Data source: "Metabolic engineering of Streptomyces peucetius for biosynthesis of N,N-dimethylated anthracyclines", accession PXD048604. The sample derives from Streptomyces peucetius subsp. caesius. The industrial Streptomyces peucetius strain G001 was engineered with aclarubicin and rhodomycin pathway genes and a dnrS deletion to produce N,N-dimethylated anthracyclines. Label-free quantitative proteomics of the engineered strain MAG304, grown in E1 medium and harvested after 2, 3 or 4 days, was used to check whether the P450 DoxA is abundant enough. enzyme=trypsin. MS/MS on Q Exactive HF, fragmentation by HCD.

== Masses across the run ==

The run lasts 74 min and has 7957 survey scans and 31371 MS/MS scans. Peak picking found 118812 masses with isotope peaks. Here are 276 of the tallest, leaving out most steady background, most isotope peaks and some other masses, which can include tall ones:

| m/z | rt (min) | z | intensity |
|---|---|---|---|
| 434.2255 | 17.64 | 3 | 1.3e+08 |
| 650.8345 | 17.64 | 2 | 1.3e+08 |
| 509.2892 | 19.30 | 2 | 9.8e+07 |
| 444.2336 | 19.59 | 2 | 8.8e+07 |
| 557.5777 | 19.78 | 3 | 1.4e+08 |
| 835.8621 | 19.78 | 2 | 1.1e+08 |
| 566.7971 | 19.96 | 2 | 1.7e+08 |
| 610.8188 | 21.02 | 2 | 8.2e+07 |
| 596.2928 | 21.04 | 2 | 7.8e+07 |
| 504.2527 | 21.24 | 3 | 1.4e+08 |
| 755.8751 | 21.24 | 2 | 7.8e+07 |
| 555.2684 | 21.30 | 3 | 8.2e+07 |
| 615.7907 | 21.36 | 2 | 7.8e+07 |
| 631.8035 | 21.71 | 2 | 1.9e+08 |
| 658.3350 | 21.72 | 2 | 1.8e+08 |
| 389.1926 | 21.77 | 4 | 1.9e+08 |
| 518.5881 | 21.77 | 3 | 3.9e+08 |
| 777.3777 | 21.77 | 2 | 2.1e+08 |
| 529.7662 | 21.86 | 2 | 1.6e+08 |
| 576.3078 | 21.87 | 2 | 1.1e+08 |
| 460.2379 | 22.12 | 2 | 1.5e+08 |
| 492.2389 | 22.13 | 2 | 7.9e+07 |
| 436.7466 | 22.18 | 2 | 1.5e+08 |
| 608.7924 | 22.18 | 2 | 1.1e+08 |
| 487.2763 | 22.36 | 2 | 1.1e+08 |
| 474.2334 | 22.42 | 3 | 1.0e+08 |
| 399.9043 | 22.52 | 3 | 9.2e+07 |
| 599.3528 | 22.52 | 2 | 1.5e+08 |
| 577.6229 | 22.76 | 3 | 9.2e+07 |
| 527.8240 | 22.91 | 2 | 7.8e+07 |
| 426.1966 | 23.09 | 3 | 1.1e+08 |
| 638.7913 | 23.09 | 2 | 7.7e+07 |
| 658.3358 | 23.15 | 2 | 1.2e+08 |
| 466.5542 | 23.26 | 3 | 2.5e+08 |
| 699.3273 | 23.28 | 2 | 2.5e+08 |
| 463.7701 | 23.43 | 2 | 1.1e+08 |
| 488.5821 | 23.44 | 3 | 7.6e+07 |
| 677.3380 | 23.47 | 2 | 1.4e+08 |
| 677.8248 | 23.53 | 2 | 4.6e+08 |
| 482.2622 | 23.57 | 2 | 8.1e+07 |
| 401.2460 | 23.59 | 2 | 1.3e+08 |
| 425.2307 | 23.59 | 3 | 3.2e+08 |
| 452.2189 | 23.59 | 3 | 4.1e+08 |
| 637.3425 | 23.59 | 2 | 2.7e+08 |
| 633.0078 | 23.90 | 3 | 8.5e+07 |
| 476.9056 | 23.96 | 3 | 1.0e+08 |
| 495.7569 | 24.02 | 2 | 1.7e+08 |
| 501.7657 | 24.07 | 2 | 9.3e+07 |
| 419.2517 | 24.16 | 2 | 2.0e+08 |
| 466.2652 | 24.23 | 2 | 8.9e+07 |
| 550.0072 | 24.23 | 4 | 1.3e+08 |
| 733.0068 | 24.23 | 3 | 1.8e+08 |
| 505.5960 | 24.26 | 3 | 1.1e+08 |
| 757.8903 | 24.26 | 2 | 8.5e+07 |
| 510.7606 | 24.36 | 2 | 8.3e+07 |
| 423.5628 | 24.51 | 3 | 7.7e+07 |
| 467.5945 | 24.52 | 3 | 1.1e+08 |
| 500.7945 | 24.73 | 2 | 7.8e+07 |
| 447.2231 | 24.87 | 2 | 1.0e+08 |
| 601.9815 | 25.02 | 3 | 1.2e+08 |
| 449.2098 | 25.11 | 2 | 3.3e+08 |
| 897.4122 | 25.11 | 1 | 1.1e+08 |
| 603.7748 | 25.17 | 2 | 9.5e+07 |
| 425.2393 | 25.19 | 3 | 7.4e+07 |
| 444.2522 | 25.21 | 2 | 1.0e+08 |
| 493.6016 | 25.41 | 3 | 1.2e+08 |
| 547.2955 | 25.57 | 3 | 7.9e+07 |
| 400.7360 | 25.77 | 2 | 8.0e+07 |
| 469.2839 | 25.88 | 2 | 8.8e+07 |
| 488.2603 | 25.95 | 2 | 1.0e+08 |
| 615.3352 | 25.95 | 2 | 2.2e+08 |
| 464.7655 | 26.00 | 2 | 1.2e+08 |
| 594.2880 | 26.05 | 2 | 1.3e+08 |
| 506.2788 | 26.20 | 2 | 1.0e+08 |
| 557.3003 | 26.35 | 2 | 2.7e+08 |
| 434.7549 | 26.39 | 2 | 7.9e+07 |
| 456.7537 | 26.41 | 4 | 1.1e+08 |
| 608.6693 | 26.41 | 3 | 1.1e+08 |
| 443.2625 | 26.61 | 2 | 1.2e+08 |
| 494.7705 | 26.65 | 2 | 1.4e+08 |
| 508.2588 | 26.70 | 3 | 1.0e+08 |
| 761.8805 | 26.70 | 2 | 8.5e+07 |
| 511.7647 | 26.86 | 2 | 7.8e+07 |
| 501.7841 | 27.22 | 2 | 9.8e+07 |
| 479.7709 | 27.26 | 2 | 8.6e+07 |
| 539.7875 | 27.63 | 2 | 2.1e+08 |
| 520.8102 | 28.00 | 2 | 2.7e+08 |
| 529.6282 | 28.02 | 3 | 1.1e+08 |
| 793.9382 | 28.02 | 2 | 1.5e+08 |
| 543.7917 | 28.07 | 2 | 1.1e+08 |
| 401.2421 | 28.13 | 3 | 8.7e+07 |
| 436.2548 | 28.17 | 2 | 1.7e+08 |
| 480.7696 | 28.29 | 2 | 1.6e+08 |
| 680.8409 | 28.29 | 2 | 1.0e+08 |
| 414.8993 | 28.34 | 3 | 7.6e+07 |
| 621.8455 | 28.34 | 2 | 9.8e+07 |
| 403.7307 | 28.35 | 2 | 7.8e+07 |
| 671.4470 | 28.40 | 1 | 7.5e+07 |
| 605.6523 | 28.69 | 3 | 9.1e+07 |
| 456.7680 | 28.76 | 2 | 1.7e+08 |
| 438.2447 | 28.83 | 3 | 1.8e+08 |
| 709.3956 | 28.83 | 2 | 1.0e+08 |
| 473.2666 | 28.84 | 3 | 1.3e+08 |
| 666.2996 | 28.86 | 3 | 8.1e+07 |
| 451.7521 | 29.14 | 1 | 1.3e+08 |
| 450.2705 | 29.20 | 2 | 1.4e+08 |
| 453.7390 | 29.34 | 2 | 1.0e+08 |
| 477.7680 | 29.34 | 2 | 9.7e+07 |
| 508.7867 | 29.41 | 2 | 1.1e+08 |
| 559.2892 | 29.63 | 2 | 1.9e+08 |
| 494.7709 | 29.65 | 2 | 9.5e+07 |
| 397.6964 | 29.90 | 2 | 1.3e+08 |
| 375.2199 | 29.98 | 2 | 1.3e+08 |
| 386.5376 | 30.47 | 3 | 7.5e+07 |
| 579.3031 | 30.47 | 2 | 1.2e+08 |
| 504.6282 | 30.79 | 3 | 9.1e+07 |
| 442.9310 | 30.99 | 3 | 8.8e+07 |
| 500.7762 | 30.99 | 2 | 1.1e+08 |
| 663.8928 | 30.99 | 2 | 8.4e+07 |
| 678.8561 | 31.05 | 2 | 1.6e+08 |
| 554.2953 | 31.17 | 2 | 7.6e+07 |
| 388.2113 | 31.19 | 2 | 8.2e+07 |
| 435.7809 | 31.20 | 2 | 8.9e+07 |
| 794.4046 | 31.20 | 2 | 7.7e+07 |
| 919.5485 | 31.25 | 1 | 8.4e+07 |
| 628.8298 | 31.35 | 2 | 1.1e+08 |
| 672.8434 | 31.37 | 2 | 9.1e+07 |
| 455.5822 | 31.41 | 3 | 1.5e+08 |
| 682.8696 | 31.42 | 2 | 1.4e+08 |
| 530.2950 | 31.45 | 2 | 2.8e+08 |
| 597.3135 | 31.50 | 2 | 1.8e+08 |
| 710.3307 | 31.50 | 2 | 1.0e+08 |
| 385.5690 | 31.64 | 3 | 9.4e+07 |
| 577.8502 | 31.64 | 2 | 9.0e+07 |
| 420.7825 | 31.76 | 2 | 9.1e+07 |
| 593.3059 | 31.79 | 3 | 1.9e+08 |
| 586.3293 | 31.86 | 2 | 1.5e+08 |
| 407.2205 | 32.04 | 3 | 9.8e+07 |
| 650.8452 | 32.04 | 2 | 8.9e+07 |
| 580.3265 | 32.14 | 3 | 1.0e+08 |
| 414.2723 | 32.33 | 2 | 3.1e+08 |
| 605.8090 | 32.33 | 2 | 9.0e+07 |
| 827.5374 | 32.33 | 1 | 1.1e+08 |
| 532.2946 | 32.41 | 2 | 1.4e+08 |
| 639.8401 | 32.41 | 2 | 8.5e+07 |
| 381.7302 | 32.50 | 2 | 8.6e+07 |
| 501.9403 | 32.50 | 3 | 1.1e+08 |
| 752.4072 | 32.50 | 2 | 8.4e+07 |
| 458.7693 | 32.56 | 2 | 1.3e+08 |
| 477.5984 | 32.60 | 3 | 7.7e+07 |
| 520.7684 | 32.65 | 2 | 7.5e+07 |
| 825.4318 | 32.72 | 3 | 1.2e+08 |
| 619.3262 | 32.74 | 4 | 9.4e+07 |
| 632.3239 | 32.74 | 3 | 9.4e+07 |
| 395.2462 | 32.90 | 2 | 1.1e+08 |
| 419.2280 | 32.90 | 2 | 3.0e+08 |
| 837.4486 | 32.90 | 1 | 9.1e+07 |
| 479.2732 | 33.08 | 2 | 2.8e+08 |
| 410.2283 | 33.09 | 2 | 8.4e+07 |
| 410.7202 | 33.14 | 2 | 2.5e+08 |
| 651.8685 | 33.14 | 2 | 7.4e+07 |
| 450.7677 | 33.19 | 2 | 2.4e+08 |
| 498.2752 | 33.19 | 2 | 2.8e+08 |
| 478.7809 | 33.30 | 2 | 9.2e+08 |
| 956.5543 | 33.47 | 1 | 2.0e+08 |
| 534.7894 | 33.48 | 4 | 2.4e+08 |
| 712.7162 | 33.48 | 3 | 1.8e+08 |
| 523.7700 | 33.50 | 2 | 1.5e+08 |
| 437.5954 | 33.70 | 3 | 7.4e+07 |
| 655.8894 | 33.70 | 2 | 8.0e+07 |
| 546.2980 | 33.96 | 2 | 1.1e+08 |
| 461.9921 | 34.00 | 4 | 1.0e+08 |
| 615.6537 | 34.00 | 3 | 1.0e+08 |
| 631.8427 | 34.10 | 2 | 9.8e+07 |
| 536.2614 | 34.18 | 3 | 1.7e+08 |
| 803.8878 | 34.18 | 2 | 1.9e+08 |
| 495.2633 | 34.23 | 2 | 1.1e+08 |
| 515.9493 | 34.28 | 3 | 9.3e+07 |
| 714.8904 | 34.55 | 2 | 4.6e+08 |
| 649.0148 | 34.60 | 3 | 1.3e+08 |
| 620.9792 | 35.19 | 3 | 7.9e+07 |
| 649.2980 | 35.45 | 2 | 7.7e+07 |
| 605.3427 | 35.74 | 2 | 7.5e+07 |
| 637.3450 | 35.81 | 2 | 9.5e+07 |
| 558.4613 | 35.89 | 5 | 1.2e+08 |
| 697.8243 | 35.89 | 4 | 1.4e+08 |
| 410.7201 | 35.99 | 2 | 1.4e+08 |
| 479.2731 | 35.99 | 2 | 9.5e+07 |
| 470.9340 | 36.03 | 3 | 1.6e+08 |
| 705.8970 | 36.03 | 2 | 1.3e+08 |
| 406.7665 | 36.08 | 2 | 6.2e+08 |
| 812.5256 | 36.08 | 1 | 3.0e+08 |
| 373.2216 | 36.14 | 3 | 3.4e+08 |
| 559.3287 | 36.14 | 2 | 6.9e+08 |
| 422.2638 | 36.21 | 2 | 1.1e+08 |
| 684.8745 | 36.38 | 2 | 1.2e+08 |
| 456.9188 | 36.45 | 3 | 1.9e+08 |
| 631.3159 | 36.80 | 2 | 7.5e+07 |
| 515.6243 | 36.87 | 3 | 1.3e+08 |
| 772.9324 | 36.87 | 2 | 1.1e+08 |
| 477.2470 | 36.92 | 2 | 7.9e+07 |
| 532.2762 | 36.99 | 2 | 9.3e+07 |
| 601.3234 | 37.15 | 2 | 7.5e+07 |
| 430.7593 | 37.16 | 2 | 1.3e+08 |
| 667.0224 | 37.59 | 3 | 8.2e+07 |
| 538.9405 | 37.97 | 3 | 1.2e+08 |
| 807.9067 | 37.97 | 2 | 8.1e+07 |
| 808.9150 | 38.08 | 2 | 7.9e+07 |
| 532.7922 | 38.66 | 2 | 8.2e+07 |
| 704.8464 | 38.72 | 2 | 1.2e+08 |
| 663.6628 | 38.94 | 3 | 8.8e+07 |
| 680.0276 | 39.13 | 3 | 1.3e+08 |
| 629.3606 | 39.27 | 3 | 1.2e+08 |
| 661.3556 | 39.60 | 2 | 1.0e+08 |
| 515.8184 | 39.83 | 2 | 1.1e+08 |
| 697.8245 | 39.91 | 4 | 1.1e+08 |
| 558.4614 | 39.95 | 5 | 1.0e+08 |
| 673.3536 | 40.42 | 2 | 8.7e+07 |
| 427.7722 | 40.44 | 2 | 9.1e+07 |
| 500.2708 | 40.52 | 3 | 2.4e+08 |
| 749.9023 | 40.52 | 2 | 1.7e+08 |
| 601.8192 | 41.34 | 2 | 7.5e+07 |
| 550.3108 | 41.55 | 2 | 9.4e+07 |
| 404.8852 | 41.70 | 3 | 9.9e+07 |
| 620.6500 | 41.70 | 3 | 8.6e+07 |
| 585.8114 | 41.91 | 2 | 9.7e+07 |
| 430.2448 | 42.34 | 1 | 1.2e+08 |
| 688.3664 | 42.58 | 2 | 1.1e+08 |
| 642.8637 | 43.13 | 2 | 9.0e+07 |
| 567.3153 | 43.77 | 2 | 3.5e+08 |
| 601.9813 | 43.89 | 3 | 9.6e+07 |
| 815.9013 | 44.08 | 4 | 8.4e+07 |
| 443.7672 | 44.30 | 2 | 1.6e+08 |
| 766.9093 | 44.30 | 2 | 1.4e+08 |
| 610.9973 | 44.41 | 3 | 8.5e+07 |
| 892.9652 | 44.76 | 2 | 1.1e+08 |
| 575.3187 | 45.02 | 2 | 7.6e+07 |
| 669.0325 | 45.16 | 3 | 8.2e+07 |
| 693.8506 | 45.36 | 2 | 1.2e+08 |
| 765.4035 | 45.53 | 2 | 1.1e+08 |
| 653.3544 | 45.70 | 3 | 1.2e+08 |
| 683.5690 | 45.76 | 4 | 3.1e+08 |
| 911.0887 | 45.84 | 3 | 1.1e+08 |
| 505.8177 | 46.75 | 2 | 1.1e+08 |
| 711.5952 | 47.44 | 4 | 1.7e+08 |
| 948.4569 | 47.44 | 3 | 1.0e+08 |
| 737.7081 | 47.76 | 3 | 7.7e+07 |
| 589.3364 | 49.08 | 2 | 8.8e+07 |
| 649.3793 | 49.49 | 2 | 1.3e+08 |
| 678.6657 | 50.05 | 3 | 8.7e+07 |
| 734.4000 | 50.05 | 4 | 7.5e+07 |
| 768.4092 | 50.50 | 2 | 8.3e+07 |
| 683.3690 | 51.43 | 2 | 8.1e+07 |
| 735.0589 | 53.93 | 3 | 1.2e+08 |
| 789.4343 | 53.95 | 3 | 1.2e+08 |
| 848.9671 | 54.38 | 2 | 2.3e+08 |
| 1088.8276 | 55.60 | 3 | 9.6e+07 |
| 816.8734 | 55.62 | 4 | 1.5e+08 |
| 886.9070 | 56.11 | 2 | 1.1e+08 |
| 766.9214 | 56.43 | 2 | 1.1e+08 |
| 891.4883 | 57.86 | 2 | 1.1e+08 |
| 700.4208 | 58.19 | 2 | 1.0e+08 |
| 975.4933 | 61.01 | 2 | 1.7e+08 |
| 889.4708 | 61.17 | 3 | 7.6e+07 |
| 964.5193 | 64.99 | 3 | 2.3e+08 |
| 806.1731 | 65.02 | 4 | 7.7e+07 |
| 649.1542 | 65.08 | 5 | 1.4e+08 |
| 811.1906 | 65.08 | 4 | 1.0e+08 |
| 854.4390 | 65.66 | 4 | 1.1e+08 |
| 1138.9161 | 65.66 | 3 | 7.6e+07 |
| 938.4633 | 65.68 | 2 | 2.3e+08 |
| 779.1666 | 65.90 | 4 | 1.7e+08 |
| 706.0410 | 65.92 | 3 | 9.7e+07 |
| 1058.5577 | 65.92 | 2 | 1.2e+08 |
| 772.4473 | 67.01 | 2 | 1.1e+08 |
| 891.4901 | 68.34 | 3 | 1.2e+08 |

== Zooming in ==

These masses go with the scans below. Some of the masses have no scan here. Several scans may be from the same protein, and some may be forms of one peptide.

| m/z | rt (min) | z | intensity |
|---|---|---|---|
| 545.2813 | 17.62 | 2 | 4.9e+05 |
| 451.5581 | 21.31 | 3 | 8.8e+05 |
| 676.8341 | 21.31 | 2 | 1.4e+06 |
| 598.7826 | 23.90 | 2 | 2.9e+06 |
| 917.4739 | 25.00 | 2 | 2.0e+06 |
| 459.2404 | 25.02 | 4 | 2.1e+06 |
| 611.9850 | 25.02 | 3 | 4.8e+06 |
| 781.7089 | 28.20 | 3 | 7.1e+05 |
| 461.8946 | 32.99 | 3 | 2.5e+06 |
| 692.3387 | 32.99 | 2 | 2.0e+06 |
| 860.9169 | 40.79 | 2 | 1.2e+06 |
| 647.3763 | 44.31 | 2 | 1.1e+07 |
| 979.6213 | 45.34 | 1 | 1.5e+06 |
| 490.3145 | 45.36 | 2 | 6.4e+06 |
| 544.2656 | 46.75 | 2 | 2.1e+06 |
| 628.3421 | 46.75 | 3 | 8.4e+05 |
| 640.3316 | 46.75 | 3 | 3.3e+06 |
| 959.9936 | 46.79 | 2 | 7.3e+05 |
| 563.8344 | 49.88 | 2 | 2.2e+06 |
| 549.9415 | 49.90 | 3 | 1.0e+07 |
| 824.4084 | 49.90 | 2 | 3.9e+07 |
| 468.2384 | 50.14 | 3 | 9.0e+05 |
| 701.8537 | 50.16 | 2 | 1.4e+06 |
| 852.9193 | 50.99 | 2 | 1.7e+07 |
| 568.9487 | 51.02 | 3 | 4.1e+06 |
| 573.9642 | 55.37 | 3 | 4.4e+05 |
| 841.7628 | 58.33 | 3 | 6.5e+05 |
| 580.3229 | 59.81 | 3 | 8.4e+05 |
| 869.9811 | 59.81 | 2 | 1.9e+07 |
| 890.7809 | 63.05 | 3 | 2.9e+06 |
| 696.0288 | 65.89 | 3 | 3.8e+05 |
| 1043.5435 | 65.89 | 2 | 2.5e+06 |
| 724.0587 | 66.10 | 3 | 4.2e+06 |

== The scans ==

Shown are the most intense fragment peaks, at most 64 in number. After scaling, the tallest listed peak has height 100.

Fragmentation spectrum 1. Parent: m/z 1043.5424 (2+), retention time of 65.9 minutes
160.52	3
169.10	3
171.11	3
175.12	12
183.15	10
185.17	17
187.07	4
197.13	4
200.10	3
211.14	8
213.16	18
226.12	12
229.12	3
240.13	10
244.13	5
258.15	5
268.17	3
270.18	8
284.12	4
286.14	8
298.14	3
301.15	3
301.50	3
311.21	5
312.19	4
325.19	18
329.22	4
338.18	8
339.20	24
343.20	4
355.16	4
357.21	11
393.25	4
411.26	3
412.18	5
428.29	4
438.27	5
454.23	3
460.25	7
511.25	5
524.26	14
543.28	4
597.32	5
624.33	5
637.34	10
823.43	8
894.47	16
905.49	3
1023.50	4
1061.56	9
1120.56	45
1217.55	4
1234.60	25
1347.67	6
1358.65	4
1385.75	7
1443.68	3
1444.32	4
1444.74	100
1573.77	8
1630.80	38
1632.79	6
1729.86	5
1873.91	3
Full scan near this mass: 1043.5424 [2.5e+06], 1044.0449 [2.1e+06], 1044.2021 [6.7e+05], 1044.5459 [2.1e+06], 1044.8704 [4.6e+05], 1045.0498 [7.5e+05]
Fragment annotation: 171.11 int. LG; 175.12 y(1); 183.15 int. PI-CO; 185.17 a(2); 187.07 int. GE; 211.14 int. PI; 213.16 b(2); 226.12 int. GSV-H2O; 240.13 int. LGS-H2O; 244.13 int. GSV; 258.15 int. LGS; 270.18 b(3); 284.12 int. GEP; 286.14 int. VGE; 298.14 int. PEA; 301.15 int. GSVG; 325.19 int. PIN; 329.22 a(4); 338.18 y(2); 339.20 b(4)-H2O; 357.21 b(4); 412.18 int. NPEA; 438.27 b(5)-H2O; 454.23 int. EPIN; 524.26 y(3); 624.33 b(7)-H2O; 637.34 y(4); 823.43 y(5); 894.47 y(6); 1023.50 y(7); 1120.56 y(8); 1217.55 y(9)-NH3; 1234.60 y(9); 1347.67 y(10); 1444.74 y(11); 1573.77 y(12); 1630.80 y(13); 1729.86 y(14); 1873.91 y(16)
Plausible peptides:
#1 VLGSVGEPINPEAWIWYR (0.99)

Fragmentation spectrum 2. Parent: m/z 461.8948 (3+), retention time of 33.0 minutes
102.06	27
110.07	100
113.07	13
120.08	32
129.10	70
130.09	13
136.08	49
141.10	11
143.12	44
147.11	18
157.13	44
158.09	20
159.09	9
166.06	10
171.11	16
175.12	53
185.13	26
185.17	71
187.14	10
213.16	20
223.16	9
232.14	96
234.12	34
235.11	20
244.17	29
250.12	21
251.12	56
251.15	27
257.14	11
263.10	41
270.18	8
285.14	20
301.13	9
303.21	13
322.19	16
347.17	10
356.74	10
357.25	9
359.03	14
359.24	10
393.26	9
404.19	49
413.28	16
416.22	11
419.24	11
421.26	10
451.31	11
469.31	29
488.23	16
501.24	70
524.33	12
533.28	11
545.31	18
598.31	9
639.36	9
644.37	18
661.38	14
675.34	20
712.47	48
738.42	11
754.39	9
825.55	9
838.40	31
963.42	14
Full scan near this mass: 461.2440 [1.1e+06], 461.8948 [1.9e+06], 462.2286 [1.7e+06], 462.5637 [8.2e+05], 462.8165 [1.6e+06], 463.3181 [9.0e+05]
Fragment annotation: 102.06 Imm-E; 110.07 Imm-H; 120.08 Imm-F; 143.12 a(2); 158.09 y(1)-NH3; 171.11 b(2); 175.12 y(1); 232.14 y(2); 251.12 y(5)^2+; 322.19 int. AIH; 347.17 y(3); 393.26 a(4); 404.19 y(4); 421.26 b(4); 501.24 y(5); 754.39 b(7); 963.42 y(9)
Plausible peptides:
#1 VAIHFEGEPGDGR (0.99)

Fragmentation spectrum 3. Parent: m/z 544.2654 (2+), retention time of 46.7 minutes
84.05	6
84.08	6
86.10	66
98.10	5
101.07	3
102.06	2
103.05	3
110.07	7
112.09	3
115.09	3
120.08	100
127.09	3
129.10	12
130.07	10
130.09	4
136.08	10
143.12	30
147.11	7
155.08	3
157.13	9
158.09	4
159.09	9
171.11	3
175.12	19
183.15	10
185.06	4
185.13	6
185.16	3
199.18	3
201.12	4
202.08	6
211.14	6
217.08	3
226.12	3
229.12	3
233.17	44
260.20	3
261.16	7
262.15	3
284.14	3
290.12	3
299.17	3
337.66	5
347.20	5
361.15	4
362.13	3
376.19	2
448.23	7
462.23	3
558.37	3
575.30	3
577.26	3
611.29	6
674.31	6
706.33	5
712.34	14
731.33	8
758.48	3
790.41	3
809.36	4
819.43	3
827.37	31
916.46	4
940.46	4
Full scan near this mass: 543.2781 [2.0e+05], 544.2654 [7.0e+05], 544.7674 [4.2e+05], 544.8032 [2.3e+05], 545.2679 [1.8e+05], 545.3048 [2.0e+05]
Fragment annotation: 86.10 Imm-L/I; 112.09 Imm-R-NH3; 120.08 Imm-F; 136.08 Imm-Y; 158.09 y(1)-NH3; 159.09 Imm-W; 175.12 y(1); 201.12 int. LD-CO; 217.08 int. DT; 229.12 int. LD; 233.17 a(2); 261.16 b(2); 262.15 y(2); 376.19 b(3); 448.23 y(3); 611.29 y(4); 712.34 y(5); 809.36 y(6)-H2O; 827.37 y(6); 940.46 y(7)
Plausible peptides:
#1 FLDTYWSR (0.99)

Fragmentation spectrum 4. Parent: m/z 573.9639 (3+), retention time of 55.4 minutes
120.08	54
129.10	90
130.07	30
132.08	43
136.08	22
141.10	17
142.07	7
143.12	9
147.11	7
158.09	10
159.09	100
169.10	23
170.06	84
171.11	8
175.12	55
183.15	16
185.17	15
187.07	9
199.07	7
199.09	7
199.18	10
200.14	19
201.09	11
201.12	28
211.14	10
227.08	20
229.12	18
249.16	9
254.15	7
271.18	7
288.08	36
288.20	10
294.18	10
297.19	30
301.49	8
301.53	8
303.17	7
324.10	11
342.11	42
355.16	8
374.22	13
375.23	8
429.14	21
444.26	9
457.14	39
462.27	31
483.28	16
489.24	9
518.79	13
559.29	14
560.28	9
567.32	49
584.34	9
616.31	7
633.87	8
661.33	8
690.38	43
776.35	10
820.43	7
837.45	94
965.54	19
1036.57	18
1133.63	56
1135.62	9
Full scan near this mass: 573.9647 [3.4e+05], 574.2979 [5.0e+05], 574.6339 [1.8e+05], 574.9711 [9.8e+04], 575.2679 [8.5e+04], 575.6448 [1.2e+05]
Fragment annotation: 120.08 Imm-F; 141.10 int. PA-CO; 158.09 y(1)-NH3; 159.09 Imm-W; 169.10 int. PA; 175.12 y(1); 183.15 int. IP-CO; 200.14 int. AK; 201.12 int. LS; 211.14 int. IP; 229.12 int. DI; 271.18 y(2)-NH3; 288.08 int. GDD; 288.20 y(2); 297.19 int. PAK; 375.23 y(3); 444.26 y(4)-H2O; 462.27 y(4); 483.28 y(8)^2+; 518.79 y(9)^2+; 559.29 int. PAKFD; 567.32 y(10)^2+; 690.38 y(6); 820.43 y(7)-NH3; 837.45 y(7); 965.54 y(8); 1036.57 y(9); 1133.63 y(10)
Plausible peptides:
#1 WGDDIPAKFDLSSLR (0.99)

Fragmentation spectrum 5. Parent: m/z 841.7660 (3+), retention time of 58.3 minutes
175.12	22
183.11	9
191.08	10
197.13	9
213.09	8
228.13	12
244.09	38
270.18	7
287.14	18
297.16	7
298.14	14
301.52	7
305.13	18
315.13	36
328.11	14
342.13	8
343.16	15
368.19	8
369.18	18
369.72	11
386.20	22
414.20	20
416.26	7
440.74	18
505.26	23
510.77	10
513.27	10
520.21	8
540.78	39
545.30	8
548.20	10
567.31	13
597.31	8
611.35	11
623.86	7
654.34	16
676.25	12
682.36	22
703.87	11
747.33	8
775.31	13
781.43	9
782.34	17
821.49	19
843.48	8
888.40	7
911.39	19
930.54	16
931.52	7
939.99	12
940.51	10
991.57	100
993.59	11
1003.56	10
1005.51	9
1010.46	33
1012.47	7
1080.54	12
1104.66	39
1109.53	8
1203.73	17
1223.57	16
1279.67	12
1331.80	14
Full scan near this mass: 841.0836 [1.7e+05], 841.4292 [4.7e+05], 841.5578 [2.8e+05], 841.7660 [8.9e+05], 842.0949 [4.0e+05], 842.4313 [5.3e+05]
Fragment annotation: 175.12 y(1); 244.09 b(3); 270.18 int. AVV; 287.14 a(4); 315.13 b(4); 328.11 int. PDD; 343.16 int. GDAV; 386.20 a(5); 414.20 b(5); 416.26 y(3); 513.27 b(6); 545.30 y(4); 548.20 int. PDDGY; 682.36 y(5); 781.43 y(6); 939.99 y(16)^2+; 991.57 y(8); 1005.51 y(17)^2+; 1104.66 y(9); 1109.53 b(21)-NH3^2+; 1203.73 y(10); 1331.80 y(11)
Plausible peptides:
#1 AGDAVVMPDDGYQVLPLVHEQLR picked at isotope +1 (0.99)

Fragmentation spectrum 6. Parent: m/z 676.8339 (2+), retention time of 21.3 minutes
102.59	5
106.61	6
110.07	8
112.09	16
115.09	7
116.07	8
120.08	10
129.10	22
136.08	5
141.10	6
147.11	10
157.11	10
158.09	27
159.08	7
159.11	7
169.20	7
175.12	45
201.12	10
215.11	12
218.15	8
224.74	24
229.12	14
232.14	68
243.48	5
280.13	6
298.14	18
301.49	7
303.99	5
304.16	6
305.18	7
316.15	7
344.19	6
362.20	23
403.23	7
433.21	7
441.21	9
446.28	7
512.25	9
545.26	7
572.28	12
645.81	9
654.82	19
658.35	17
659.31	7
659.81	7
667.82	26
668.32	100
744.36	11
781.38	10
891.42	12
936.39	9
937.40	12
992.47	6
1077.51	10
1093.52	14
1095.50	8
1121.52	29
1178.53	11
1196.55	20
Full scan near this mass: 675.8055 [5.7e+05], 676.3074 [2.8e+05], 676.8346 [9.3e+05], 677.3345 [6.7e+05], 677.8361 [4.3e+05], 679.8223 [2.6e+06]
Fragment annotation: 112.09 Imm-R-NH3; 120.08 Imm-F; 157.11 y(1)-H2O; 158.09 y(1)-NH3; 159.08 int. TG; 175.12 y(1); 215.11 y(2)-NH3; 232.14 y(2); 572.28 b(5); 667.82 prec-H2O^2+; 668.32 prec-NH3^2+; 744.36 b(7); 781.38 y(7); 891.42 b(8); 992.47 b(9); 1093.52 a(10); 1095.50 y(10); 1121.52 b(10); 1178.53 b(11); 1196.55 y(11)
Plausible peptides:
#1 RTGQETAFTEGR (0.99)

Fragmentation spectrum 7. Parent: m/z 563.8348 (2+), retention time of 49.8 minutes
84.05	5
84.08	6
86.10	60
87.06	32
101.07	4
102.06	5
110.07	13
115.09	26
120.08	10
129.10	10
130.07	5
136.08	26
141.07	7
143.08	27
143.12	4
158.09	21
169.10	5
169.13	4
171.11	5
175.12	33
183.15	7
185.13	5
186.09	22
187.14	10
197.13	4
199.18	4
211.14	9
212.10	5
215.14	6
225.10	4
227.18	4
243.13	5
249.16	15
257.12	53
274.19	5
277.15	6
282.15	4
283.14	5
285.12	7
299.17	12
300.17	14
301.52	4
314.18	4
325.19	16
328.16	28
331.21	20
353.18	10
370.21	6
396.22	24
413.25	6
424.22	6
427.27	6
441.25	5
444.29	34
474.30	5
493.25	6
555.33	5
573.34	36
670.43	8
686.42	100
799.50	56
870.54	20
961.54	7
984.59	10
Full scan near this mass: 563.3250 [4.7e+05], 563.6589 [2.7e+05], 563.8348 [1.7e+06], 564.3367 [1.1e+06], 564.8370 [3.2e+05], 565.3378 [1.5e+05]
Fragment annotation: 84.05 Imm-E-H2O; 86.10 Imm-L/I; 87.06 Imm-N; 102.06 Imm-E; 115.09 a(2); 143.08 b(2); 143.12 int. LG-CO; 158.09 y(1)-NH3; 171.11 int. LG; 175.12 y(1); 185.13 int. AL; 186.09 int. AN; 199.18 int. LL-CO; 215.14 int. LE-CO; 227.18 int. LL; 243.13 int. LE; 257.12 b(3); 274.19 y(2); 299.17 int. NAL; 300.17 a(4); 314.18 y(3)-NH3; 328.16 b(4); 331.21 y(3); 370.21 int. ANAL; 413.25 a(5); 424.22 b(5)-NH3; 427.27 y(4)-NH3; 441.25 b(5); 444.29 y(4); 573.34 y(5); 686.42 y(6); 799.50 y(7); 870.54 y(8); 984.59 y(9)
Plausible peptides:
#1 AANALLELGVR (0.99)

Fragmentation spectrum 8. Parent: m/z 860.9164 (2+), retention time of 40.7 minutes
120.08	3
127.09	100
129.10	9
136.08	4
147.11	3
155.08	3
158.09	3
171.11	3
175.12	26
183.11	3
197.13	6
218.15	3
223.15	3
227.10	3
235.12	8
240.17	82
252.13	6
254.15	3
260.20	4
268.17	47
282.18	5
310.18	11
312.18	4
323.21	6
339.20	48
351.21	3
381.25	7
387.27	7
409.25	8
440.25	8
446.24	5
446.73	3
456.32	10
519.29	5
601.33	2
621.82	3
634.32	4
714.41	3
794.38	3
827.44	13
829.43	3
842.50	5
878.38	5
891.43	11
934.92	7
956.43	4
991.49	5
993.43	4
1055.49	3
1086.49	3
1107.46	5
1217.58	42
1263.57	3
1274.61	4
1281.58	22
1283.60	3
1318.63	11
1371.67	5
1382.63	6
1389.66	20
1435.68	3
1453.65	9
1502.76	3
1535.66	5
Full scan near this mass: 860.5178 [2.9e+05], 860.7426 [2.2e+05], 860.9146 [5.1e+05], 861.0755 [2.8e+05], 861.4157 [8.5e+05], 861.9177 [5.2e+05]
Fragment annotation: 127.09 a(1); 136.08 Imm-Y; 155.08 b(1); 158.09 y(1)-NH3; 175.12 y(1); 227.10 int. PE; 240.17 a(2); 268.17 b(2); 339.20 b(3); 440.25 b(4); 519.29 b(5)-H2O; 956.43 y(7); 991.49 y(8)-CH4SO; 1055.49 y(8); 1217.58 y(10)-CH4SO; 1263.57 y(10)-H2O; 1281.58 y(10); 1318.63 y(11)-CH4SO; 1382.63 y(11); 1389.66 y(12)-CH4SO; 1453.65 y(12); 1502.76 y(13)-CH4SO
Plausible peptides:
#1 [+57.0215]-PIATPEVYNEM[+15.9949]LDR (0.90)

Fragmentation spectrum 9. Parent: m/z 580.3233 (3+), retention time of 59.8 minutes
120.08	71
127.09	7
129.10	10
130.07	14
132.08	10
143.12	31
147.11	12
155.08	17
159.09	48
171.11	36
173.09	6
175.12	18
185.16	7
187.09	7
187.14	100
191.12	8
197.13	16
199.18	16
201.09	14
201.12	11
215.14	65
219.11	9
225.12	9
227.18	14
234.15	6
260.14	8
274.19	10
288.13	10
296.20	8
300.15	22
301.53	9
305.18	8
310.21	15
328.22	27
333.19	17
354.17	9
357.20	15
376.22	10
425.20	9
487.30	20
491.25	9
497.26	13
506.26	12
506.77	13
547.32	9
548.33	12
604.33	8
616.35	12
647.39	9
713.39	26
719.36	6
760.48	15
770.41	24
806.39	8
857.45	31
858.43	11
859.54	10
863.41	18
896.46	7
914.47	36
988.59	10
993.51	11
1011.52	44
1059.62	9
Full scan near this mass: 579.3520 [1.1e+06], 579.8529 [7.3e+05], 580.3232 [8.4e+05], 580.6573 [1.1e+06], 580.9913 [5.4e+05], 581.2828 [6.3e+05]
Fragment annotation: 127.09 int. PG-CO; 155.08 int. PG; 159.09 Imm-W; 175.12 y(1); 187.14 a(2); 197.13 b(2)-H2O; 199.18 int. LL-CO; 215.14 b(2); 227.18 int. LL; 260.14 int. TW-CO; 274.19 y(2); 288.13 int. TW; 310.21 b(3)-H2O; 328.22 b(3); 357.20 y(6)^2+; 487.30 y(4); 497.26 y(10)-H2O^2+; 506.26 y(10)^2+; 506.77 y(10)^2+ M+1; 713.39 y(6); 770.41 y(7); 857.45 y(8); 896.46 y(9)-H2O; 914.47 y(9); 993.51 y(10)-H2O; 1011.52 y(10)
Plausible peptides:
#1 TLLITWPGSGPENVVR (0.99)
Likely co-fragmented peptide: ELEAFAAFGSDLDAASK (3+), giving 147.11 y(1); 234.15 y(2); 305.18 y(3); 376.22 y(4); 491.25 y(5); 604.33 y(6); 719.36 y(7); 806.39 y(8)

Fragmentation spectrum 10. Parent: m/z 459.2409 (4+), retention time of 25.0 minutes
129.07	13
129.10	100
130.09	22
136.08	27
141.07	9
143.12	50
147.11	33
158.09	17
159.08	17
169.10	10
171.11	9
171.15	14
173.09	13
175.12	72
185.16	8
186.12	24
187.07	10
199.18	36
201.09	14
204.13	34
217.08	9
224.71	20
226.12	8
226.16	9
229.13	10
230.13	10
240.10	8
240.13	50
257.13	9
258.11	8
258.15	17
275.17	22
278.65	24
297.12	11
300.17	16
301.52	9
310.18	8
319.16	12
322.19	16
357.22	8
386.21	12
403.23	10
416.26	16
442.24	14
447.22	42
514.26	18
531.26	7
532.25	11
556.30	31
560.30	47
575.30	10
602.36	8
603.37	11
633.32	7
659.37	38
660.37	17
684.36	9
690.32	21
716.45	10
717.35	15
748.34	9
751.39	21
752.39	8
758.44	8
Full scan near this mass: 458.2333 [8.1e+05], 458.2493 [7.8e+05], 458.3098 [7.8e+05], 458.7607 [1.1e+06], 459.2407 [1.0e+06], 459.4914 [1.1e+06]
Fragment annotation: 129.10 y(1)-H2O; 130.09 y(1)-NH3; 147.11 y(1); 169.10 b(2)-NH3; 186.12 b(2); 258.15 y(3)-NH3; 275.17 y(3); 386.21 y(4)-NH3; 403.23 y(4); 514.26 y(5)-NH3; 717.35 y(7); 751.39 b(7)-NH3
Plausible peptides:
#1 GKPKDEITFTGEQQGAK (0.90)
Likely co-fragmented peptide: ASVVIGADGK (2+), giving 159.08 b(2); 204.13 y(2); 319.16 y(3); 357.22 b(4); 447.22 y(5); 560.30 y(6); 659.37 y(7)

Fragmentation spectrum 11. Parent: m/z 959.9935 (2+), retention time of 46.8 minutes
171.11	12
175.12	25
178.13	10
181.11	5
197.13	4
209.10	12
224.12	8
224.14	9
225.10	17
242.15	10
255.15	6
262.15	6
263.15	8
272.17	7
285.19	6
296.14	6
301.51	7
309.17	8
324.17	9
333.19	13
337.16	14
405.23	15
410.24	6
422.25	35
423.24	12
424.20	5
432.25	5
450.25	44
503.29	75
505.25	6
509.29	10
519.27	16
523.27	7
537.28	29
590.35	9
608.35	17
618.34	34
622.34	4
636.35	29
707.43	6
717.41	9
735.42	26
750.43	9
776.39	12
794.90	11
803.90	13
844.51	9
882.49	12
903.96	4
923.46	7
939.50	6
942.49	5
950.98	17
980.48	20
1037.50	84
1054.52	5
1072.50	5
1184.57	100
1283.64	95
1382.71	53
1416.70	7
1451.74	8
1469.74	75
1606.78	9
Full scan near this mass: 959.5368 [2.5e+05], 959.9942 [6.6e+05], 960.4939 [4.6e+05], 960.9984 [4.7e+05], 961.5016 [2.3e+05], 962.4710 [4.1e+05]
Fragment annotation: 171.11 b(2); 175.12 y(1); 181.11 int. AH-CO; 209.10 int. AH; 225.10 int. HS; 242.15 b(3); 262.15 y(2); 296.14 int. AHS; 324.17 int. HSV; 333.19 y(3); 337.16 int. GAAH; 422.25 a(5); 450.25 b(5); 503.29 y(5); 509.29 a(6); 519.27 b(6)-H2O; 537.28 b(6); 608.35 a(7); 618.34 b(7)-H2O; 636.35 b(7); 707.43 a(8); 717.41 b(8)-H2O; 735.42 b(8); 776.39 y(8); 794.90 y(16)-H2O^2+; 803.90 y(16)^2+; 882.49 b(9); 923.46 y(9); 939.50 b(10); 950.98 prec-H2O^2+; 980.48 y(10); 1037.50 y(11); 1184.57 y(12); 1283.64 y(13); 1382.71 y(14); 1416.70 b(15); 1451.74 y(15)-H2O; 1469.74 y(15)
Plausible peptides:
#1 IGAAHSVVFGGFSADAVASR (0.99)

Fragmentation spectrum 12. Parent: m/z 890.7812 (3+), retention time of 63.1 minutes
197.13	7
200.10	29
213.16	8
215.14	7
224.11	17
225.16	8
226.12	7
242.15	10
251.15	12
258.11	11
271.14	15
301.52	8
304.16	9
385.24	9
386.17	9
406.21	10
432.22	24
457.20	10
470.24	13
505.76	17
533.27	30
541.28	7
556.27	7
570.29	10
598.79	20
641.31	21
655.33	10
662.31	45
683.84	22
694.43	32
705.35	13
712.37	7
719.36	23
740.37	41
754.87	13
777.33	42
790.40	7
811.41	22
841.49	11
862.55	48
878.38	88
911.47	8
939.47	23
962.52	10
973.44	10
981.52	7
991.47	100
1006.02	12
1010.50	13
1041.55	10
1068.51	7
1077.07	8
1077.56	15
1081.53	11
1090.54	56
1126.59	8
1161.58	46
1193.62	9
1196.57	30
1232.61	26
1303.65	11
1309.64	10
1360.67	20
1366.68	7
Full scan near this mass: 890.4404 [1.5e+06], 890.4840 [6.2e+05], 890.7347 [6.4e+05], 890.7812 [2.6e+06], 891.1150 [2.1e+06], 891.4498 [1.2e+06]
Fragment annotation: -
Plausible peptides: no confident match

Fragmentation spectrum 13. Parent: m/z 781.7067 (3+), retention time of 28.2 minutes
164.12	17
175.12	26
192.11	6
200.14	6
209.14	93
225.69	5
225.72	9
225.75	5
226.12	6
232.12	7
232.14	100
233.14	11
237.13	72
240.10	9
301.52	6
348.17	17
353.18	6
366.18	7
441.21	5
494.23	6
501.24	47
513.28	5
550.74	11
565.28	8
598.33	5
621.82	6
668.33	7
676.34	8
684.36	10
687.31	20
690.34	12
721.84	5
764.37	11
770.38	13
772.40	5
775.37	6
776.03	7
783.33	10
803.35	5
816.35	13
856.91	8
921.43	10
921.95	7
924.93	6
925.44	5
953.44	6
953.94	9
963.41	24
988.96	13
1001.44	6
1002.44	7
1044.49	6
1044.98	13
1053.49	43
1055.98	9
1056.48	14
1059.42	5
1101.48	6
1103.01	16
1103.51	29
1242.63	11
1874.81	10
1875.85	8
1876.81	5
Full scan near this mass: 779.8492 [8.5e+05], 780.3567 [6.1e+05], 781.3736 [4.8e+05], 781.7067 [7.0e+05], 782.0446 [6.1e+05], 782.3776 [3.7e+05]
Fragment annotation: 175.12 y(1); 209.14 a(2); 232.14 y(2); 237.13 b(2); 348.17 b(3)-H2O; 366.18 b(3); 494.23 b(5); 501.24 y(5); 550.74 y(10)^2+; 565.28 b(11)^2+; 621.82 b(12)^2+; 687.31 y(7); 690.34 b(13)^2+; 770.38 y(14)^2+; 775.37 prec-H2O^3+; 803.35 b(8); 816.35 y(8); 856.91 b(16)^2+; 921.43 b(17)^2+; 924.93 y(17)^2+; 953.44 y(18)^2+; 953.94 y(18)^2+ M+1; 963.41 y(9); 988.96 y(19)^2+; 1044.49 y(20)-H2O^2+; 1044.98 y(20)-NH3^2+; 1053.49 y(20)^2+; 1055.98 b(20)^2+; 1056.48 b(20)^2+ M+1; 1103.01 y(21)^2+; 1103.51 y(21)^2+ M+1; 1242.63 b(12)
Plausible peptides:
#1 HVEAGHGDRVAIHFEGEPGDGR picked at isotope +1 (0.99)

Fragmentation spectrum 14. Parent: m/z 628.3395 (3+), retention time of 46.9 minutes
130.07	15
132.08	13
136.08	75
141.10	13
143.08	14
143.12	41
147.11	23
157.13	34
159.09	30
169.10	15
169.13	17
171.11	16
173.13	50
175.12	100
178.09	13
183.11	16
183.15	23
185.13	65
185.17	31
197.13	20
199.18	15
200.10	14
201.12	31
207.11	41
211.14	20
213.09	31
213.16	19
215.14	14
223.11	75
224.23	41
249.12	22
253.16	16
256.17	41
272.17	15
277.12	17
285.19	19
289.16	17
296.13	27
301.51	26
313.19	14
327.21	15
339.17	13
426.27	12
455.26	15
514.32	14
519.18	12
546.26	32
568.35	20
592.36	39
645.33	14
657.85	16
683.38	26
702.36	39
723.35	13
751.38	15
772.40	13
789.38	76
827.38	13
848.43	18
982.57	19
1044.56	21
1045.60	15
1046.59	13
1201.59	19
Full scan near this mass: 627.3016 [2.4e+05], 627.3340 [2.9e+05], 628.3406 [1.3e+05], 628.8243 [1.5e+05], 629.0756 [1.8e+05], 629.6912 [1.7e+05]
Fragment annotation: 157.13 a(2); 175.12 y(1); 185.13 b(2); 200.10 int. AAG; 256.17 b(3); 289.16 y(2); 313.19 int. IAAG; 327.21 int. AAIA; 546.26 y(4); 568.35 b(7); 645.33 y(5); 702.36 y(6); 789.38 y(7); 1201.59 y(11)
Plausible peptides:
#1 IAAIAAGLPDTVSGVQENR picked at isotope +1 (0.99)

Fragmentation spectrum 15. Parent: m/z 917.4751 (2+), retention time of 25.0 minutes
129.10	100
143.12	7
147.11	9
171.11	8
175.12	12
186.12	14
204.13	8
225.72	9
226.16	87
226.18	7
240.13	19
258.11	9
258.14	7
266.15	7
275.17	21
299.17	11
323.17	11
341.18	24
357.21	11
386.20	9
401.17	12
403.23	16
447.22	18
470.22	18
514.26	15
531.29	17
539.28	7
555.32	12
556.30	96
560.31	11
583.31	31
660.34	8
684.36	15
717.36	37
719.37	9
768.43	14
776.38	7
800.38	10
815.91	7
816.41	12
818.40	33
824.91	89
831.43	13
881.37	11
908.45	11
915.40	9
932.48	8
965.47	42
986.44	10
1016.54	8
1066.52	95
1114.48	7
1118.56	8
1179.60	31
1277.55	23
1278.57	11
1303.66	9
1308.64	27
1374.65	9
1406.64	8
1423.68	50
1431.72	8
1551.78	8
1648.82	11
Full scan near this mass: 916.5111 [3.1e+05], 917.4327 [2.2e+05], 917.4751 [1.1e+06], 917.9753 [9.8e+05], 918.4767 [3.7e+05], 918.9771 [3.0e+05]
Same neutral mass as scan 10, in a different charge state and at about the same time. The peaks in common include scan 10's b(2), y(1), y(3), y(4) and y(7).
Fragment annotation: 129.10 y(1)-H2O; 147.11 y(1); 186.12 b(2); 226.16 int. KP; 258.11 int. EQ; 258.14 y(3)-NH3; 266.15 b(3)-NH3; 275.17 y(3); 341.18 int. PKD; 386.20 y(4)-NH3; 403.23 y(4); 470.22 int. PKDE; 514.26 y(5)-NH3; 531.29 y(5); 583.31 int. PKDEI; 660.34 y(6); 684.36 int. PKDEIT; 717.36 y(7); 768.43 b(7); 776.38 y(14)^2+; 800.38 y(8)-H2O; 815.91 y(15)-H2O^2+; 816.41 y(15)-NH3^2+; 818.40 y(8); 824.91 y(15)^2+; 965.47 y(9); 1016.54 b(9); 1066.52 y(10); 1179.60 y(11); 1303.66 b(12); 1308.64 y(12); 1406.64 y(13)-NH3; 1423.68 y(13); 1431.72 b(13); 1551.78 y(14); 1648.82 y(15)
Plausible peptides:
#1 GKPKDEITFTGEQQGAK (0.98)

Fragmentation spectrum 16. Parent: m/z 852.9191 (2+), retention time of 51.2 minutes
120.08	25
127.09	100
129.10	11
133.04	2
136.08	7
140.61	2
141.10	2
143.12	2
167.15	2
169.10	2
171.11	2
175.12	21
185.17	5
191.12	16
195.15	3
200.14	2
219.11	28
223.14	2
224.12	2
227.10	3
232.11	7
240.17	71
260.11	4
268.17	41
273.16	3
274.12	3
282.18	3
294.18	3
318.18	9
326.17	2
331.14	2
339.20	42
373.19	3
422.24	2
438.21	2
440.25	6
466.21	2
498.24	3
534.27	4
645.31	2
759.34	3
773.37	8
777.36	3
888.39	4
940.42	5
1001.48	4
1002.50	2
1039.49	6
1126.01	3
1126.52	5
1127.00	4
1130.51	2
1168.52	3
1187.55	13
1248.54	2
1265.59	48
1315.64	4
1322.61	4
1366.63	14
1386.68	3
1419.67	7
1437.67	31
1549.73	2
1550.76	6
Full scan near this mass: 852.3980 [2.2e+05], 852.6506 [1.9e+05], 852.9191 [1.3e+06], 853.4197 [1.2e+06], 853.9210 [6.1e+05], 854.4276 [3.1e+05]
Against scan 8, this peptide measures about 15.99 Da lighter. The peaks in common include scan 8's b(2), b(3), b(4) and y(1). Moved by the same mass: that scan's y(7) to 940.42, y(8) to 1039.49, y(10) to 1265.59, y(11) to 1366.63, y(12) to 1437.67.
Fragment annotation: 127.09 a(1); 136.08 Imm-Y; 175.12 y(1); 227.10 int. PE; 240.17 a(2); 268.17 b(2); 326.17 int. PEV; 339.20 b(3); 422.24 b(4)-H2O; 440.25 b(4); 534.27 y(4); 645.31 y(5)-H2O; 777.36 y(6); 940.42 y(7); 1039.49 y(8); 1168.52 y(9); 1265.59 y(10); 1366.63 y(11); 1419.67 y(12)-H2O; 1437.67 y(12); 1550.76 y(13)
Plausible peptides:
#1 [+57.0215]-PIATPEVYNEMLDR (0.90)

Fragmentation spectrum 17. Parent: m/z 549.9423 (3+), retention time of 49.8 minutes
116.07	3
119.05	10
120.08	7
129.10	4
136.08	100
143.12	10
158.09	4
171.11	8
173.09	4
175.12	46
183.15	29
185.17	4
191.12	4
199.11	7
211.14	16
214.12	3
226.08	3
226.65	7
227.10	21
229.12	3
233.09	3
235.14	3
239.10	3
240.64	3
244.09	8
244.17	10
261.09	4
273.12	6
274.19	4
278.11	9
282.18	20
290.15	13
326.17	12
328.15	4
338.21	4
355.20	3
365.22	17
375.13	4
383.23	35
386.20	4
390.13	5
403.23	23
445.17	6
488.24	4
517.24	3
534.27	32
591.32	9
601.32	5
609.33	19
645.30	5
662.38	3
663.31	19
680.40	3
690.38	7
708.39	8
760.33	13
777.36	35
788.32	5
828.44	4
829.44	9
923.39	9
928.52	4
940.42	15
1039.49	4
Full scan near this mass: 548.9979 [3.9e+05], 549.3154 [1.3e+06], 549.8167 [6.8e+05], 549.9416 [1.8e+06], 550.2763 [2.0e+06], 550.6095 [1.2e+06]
Relative to scan 16, the neutral mass is about 57.02 Da lighter. Shared peaks include scan 16's y(1), y(4), y(6), y(7) and y(8). Shifted by that mass: scan 16's b(2) to 211.14, b(3) to 282.18, b(4) to 383.23.
Fragment annotation: 136.08 Imm-Y; 158.09 y(1)-NH3; 171.11 int. TP-CO; 173.09 int. AT; 175.12 y(1); 183.15 a(2); 199.11 int. TP; 211.14 b(2); 226.08 int. NE-H2O; 227.10 int. PE; 229.12 int. EV; 233.09 int. EM-CO; 244.09 int. NE; 261.09 int. EM; 273.12 y(2)-NH3; 278.11 int. YN; 282.18 b(3); 290.15 y(2); 326.17 int. PEV; 328.15 int. TPE; 365.22 b(4)-H2O; 375.13 int. NEM; 383.23 b(4); 386.20 y(3)-NH3; 403.23 y(3); 517.24 y(4)-NH3; 534.27 y(4); 591.32 b(6)-H2O; 609.33 b(6); 645.30 y(5)-H2O; 663.31 y(5); 680.40 a(7); 690.38 b(7)-H2O; 708.39 b(7); 760.33 y(6)-NH3; 777.36 y(6); 923.39 y(7)-NH3; 940.42 y(7); 1039.49 y(8)
Plausible peptides:
#1 PIATPEVYNEMLDR (0.99)

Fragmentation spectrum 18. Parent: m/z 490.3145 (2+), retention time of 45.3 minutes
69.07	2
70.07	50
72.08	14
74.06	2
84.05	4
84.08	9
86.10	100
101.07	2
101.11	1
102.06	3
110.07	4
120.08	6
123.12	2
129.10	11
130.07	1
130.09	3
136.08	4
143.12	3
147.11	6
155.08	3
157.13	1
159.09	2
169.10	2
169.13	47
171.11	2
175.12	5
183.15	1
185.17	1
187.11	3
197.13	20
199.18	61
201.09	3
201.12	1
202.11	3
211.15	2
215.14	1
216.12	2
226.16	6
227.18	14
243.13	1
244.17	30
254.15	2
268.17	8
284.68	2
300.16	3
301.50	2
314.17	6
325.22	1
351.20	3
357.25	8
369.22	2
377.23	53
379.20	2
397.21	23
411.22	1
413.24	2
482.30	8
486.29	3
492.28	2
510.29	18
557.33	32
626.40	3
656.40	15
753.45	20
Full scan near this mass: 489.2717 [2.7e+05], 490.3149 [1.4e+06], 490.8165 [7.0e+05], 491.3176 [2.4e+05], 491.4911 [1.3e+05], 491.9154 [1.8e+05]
Fragment annotation: 70.07 Imm-P; 72.08 Imm-V; 84.05 Imm-E-H2O; 84.08 Imm-K-NH3; 86.10 Imm-L/I; 101.11 Imm-K; 102.06 Imm-E; 129.10 y(1)-H2O; 130.09 y(1)-NH3; 143.12 int. VA-CO; 147.11 y(1); 169.13 int. PV-CO; 171.11 int. VA; 183.15 int. LP-CO; 197.13 int. PV; 199.18 a(2); 201.09 int. AE; 211.15 int. LP; 215.14 int. EL-CO; 226.16 y(2)-H2O; 227.18 b(2); 243.13 int. EL; 244.17 y(2); 268.17 int. PVA; 300.16 int. VAE; 314.17 int. AEL; 357.25 y(3); 377.23 y(7)^2+; 397.21 int. PVAE; 411.22 int. AELP; 413.24 int. VAEL; 486.29 y(4); 510.29 int. PVAEL; 557.33 y(5); 656.40 y(6); 753.45 y(7)
Plausible peptides:
#1 ILPVAELPK (0.99)

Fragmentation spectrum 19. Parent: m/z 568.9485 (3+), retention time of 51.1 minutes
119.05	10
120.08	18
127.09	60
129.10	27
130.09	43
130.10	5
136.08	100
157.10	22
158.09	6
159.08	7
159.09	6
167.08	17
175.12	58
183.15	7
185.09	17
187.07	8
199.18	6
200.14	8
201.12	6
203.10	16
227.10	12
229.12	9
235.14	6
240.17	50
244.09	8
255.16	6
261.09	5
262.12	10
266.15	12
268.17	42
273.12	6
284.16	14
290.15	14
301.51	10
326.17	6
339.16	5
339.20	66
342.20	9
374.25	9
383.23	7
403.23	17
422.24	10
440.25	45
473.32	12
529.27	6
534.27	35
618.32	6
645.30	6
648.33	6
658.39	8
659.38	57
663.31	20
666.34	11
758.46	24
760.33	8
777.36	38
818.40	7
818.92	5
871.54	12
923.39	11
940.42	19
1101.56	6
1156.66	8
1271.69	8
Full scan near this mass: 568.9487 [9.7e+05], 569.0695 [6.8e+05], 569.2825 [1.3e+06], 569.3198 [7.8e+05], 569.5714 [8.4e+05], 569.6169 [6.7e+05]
Same neutral mass as scan 16, in a different charge state and at about the same time. The peaks in common include that scan's b(2), b(3), b(4), y(1), y(4), y(6) and y(7).
Fragment annotation: 127.09 a(1); 136.08 Imm-Y; 158.09 y(1)-NH3; 175.12 y(1); 201.12 int. EV-CO; 227.10 int. PE; 229.12 int. EV; 240.17 a(2); 244.09 int. NE; 261.09 int. EM; 268.17 b(2); 273.12 y(2)-NH3; 290.15 y(2); 326.17 int. PEV; 339.20 b(3); 383.23 int. IATP; 403.23 y(3); 440.25 b(4); 534.27 y(4); 645.30 y(5)-H2O; 648.33 b(6)-H2O; 663.31 y(5); 666.34 b(6); 760.33 y(6)-NH3; 777.36 y(6); 923.39 y(7)-NH3; 940.42 y(7)
Plausible peptides:
#1 [+57.0215]-PIATPEVYNEMLDR (0.75)

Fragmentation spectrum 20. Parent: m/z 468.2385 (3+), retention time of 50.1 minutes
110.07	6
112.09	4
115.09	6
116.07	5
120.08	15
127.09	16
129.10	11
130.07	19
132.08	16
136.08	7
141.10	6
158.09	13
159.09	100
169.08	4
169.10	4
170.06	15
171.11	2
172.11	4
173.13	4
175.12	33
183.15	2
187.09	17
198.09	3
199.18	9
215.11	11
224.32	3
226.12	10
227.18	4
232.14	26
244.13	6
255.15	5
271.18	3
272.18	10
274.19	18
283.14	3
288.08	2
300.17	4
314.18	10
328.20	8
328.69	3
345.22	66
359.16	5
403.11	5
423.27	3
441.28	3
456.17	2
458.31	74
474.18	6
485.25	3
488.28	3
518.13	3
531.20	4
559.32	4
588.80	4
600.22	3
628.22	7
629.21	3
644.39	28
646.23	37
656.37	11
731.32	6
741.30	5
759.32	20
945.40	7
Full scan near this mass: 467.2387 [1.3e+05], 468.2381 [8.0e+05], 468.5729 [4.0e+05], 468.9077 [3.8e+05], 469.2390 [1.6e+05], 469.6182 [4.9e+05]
Fragment annotation: 112.09 Imm-R-NH3; 158.09 y(1)-NH3; 159.09 Imm-W; 171.11 int. LG; 175.12 y(1); 199.18 int. LL-CO; 215.11 y(2)-NH3; 226.12 b(2)-H2O; 227.18 int. LL; 232.14 y(2); 244.13 b(2); 272.18 int. IW-CO; 288.08 int. DDG; 300.17 int. IW; 314.18 y(5)-NH3^2+; 328.20 y(3)-NH3; 345.22 y(3); 359.16 b(3); 403.11 int. DDDG; 441.28 y(4)-NH3; 456.17 b(4)-H2O; 458.31 y(4); 474.18 b(4); 531.20 b(5); 628.22 b(6)-H2O; 629.21 b(6)-NH3; 644.39 y(5); 646.23 b(6); 731.32 a(7); 741.30 b(7)-H2O; 759.32 b(7); 945.40 b(8)
Plausible peptides:
#1 KDDDGDIWLLGR (0.99)

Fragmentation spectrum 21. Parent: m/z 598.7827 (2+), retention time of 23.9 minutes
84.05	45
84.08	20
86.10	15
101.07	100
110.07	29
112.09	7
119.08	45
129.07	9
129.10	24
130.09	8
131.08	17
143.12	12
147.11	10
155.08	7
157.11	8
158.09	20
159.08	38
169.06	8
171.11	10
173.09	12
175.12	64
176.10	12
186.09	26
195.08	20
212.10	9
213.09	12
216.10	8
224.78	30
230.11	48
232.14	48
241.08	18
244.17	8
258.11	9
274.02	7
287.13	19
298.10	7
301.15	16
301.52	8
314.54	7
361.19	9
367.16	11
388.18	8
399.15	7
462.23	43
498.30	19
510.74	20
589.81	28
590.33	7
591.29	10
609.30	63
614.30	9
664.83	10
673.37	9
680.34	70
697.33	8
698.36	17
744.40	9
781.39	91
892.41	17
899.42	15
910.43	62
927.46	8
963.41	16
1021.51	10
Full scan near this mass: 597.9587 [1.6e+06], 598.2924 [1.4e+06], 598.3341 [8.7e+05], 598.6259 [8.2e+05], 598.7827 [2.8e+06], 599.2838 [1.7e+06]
Relative to scan 6, the neutral mass is about 156.10 Da lighter. The peaks in common include that scan's y(1), y(2) and y(7).
Fragment annotation: 84.05 Imm-E-H2O; 101.07 Imm-Q; 112.09 Imm-R-NH3; 131.08 a(2); 155.08 int. TA-H2O; 157.11 y(1)-H2O; 158.09 y(1)-NH3; 159.08 b(2); 173.09 int. TA; 175.12 y(1); 186.09 int. GQ; 230.11 int. QE-CO; 232.14 y(2); 258.11 int. QE; 287.13 b(3); 361.19 y(3); 399.15 b(4)-NH3; 462.23 y(4); 510.74 y(9)-H2O^2+; 591.29 y(5)-H2O; 609.30 y(5); 680.34 y(6); 781.39 y(7); 892.41 y(8)-H2O; 910.43 y(8)
Plausible peptides:
#1 TGQETAFTEGR (0.99)

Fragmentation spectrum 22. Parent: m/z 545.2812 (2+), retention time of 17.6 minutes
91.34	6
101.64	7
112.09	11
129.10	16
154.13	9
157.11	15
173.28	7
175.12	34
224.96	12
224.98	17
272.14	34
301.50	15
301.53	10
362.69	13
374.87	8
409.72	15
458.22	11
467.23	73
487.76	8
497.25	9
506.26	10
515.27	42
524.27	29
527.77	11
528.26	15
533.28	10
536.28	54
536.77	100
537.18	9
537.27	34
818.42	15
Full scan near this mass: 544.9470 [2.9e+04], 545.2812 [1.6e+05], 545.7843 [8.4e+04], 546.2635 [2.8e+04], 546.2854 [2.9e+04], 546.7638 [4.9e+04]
Fragment annotation: -
Plausible peptides: unidentified

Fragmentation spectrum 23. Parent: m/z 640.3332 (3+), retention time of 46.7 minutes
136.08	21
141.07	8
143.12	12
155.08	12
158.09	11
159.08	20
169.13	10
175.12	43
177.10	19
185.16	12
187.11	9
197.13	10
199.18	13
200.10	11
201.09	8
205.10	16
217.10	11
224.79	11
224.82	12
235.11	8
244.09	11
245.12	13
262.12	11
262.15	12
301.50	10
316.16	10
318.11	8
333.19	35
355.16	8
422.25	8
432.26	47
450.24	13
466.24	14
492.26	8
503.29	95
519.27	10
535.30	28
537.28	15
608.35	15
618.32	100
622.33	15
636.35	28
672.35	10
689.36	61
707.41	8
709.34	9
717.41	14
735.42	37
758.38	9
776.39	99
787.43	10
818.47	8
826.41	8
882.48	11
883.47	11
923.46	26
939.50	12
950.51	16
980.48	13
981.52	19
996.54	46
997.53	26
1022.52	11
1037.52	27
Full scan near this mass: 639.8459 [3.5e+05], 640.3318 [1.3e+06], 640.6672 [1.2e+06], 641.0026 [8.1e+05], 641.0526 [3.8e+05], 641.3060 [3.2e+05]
Same neutral mass as scan 11, in a different charge state and at about the same time. Shared peaks include that scan's y(1), y(2), y(3), y(5), y(8), y(9), y(10) and y(11).
Fragment annotation: 141.07 int. SA-H2O; 143.12 a(2); 158.09 y(1)-NH3; 159.08 int. SA; 175.12 y(1); 177.10 int. FG-CO; 187.11 int. SV; 200.10 int. GAA; 205.10 int. FG; 217.10 int. FS-H2O; 235.11 int. FS; 245.12 y(2)-NH3; 262.12 int. FGG; 262.15 y(2); 316.16 y(3)-NH3; 333.19 y(3); 422.25 a(5); 432.26 y(4); 450.24 b(5); 503.29 y(5); 519.27 b(6)-H2O; 537.28 b(6); 608.35 a(7); 618.32 y(6); 636.35 b(7); 689.36 y(7); 717.41 b(8)-H2O; 735.42 b(8); 758.38 y(8)-H2O; 776.39 y(8); 882.48 b(9); 923.46 y(9); 939.50 b(10); 980.48 y(10); 1037.52 y(11)
Plausible peptides:
#1 IGAAHSVVFGGFSADAVASR (0.99)

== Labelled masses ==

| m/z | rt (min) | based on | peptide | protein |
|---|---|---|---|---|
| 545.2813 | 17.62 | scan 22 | not assigned | - |
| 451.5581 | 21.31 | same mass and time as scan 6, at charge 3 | RTGQETAFTEGR | acs |
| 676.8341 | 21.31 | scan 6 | RTGQETAFTEGR | acs |
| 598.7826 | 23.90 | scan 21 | TGQETAFTEGR | acs |
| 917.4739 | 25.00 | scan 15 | GKPKDEITFTGEQQGAK | - |
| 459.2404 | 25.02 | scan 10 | GKPKDEITFTGEQQGAK | - |
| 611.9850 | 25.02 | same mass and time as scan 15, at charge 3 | GKPKDEITFTGEQQGAK | - |
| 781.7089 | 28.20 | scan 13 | HVEAGHGDRVAIHFEGEPGDGR picked at isotope +1 | acs |
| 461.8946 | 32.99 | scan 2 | VAIHFEGEPGDGR | acs |
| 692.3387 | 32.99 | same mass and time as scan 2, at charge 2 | VAIHFEGEPGDGR | acs |
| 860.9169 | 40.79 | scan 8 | [+57.0215]-PIATPEVYNEM[+15.9949]LDR | - |
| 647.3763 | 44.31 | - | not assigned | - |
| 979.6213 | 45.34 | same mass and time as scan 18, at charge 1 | ILPVAELPK | acs |
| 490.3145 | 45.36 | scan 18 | ILPVAELPK | acs |
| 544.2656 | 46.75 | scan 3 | FLDTYWSR | acs |
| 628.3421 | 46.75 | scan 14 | IAAIAAGLPDTVSGVQENR picked at isotope +1 | - |
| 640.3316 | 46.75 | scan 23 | IGAAHSVVFGGFSADAVASR | acs |
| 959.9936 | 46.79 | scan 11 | IGAAHSVVFGGFSADAVASR | acs |
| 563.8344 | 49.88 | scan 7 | AANALLELGVR | acs |
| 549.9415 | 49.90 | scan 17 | PIATPEVYNEMLDR | - |
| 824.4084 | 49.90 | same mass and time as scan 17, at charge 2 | PIATPEVYNEMLDR | - |
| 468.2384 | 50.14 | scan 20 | KDDDGDIWLLGR | acs |
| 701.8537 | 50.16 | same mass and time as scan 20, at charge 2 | KDDDGDIWLLGR | acs |
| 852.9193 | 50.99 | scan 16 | [+57.0215]-PIATPEVYNEMLDR | - |
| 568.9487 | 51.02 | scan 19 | [+57.0215]-PIATPEVYNEMLDR (uncertain) | - |
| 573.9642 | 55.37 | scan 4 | WGDDIPAKFDLSSLR | acs |
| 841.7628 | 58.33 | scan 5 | AGDAVVMPDDGYQVLPLVHEQLR picked at isotope +1 | - |
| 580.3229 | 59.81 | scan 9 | TLLITWPGSGPENVVR | - |
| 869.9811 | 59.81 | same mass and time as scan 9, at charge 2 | TLLITWPGSGPENVVR | - |
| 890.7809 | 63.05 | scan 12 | not assigned | - |
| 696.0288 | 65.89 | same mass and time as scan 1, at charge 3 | VLGSVGEPINPEAWIWYR | acs |
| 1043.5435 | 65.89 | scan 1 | VLGSVGEPINPEAWIWYR | acs |
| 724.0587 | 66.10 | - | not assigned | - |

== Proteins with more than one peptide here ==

- Scans 1, 2, 3, 4, 6, 7, 11, 13, 18, 20, 21 and 23: 11 peptides of Acetyl-coenzyme A synthetase (acs, A0ABY6I953). These scans cover residues 87-108, 122-132, 157-176, 222-233, 368-400, 485-492, 505-516 and 597-605 of its 651 residues.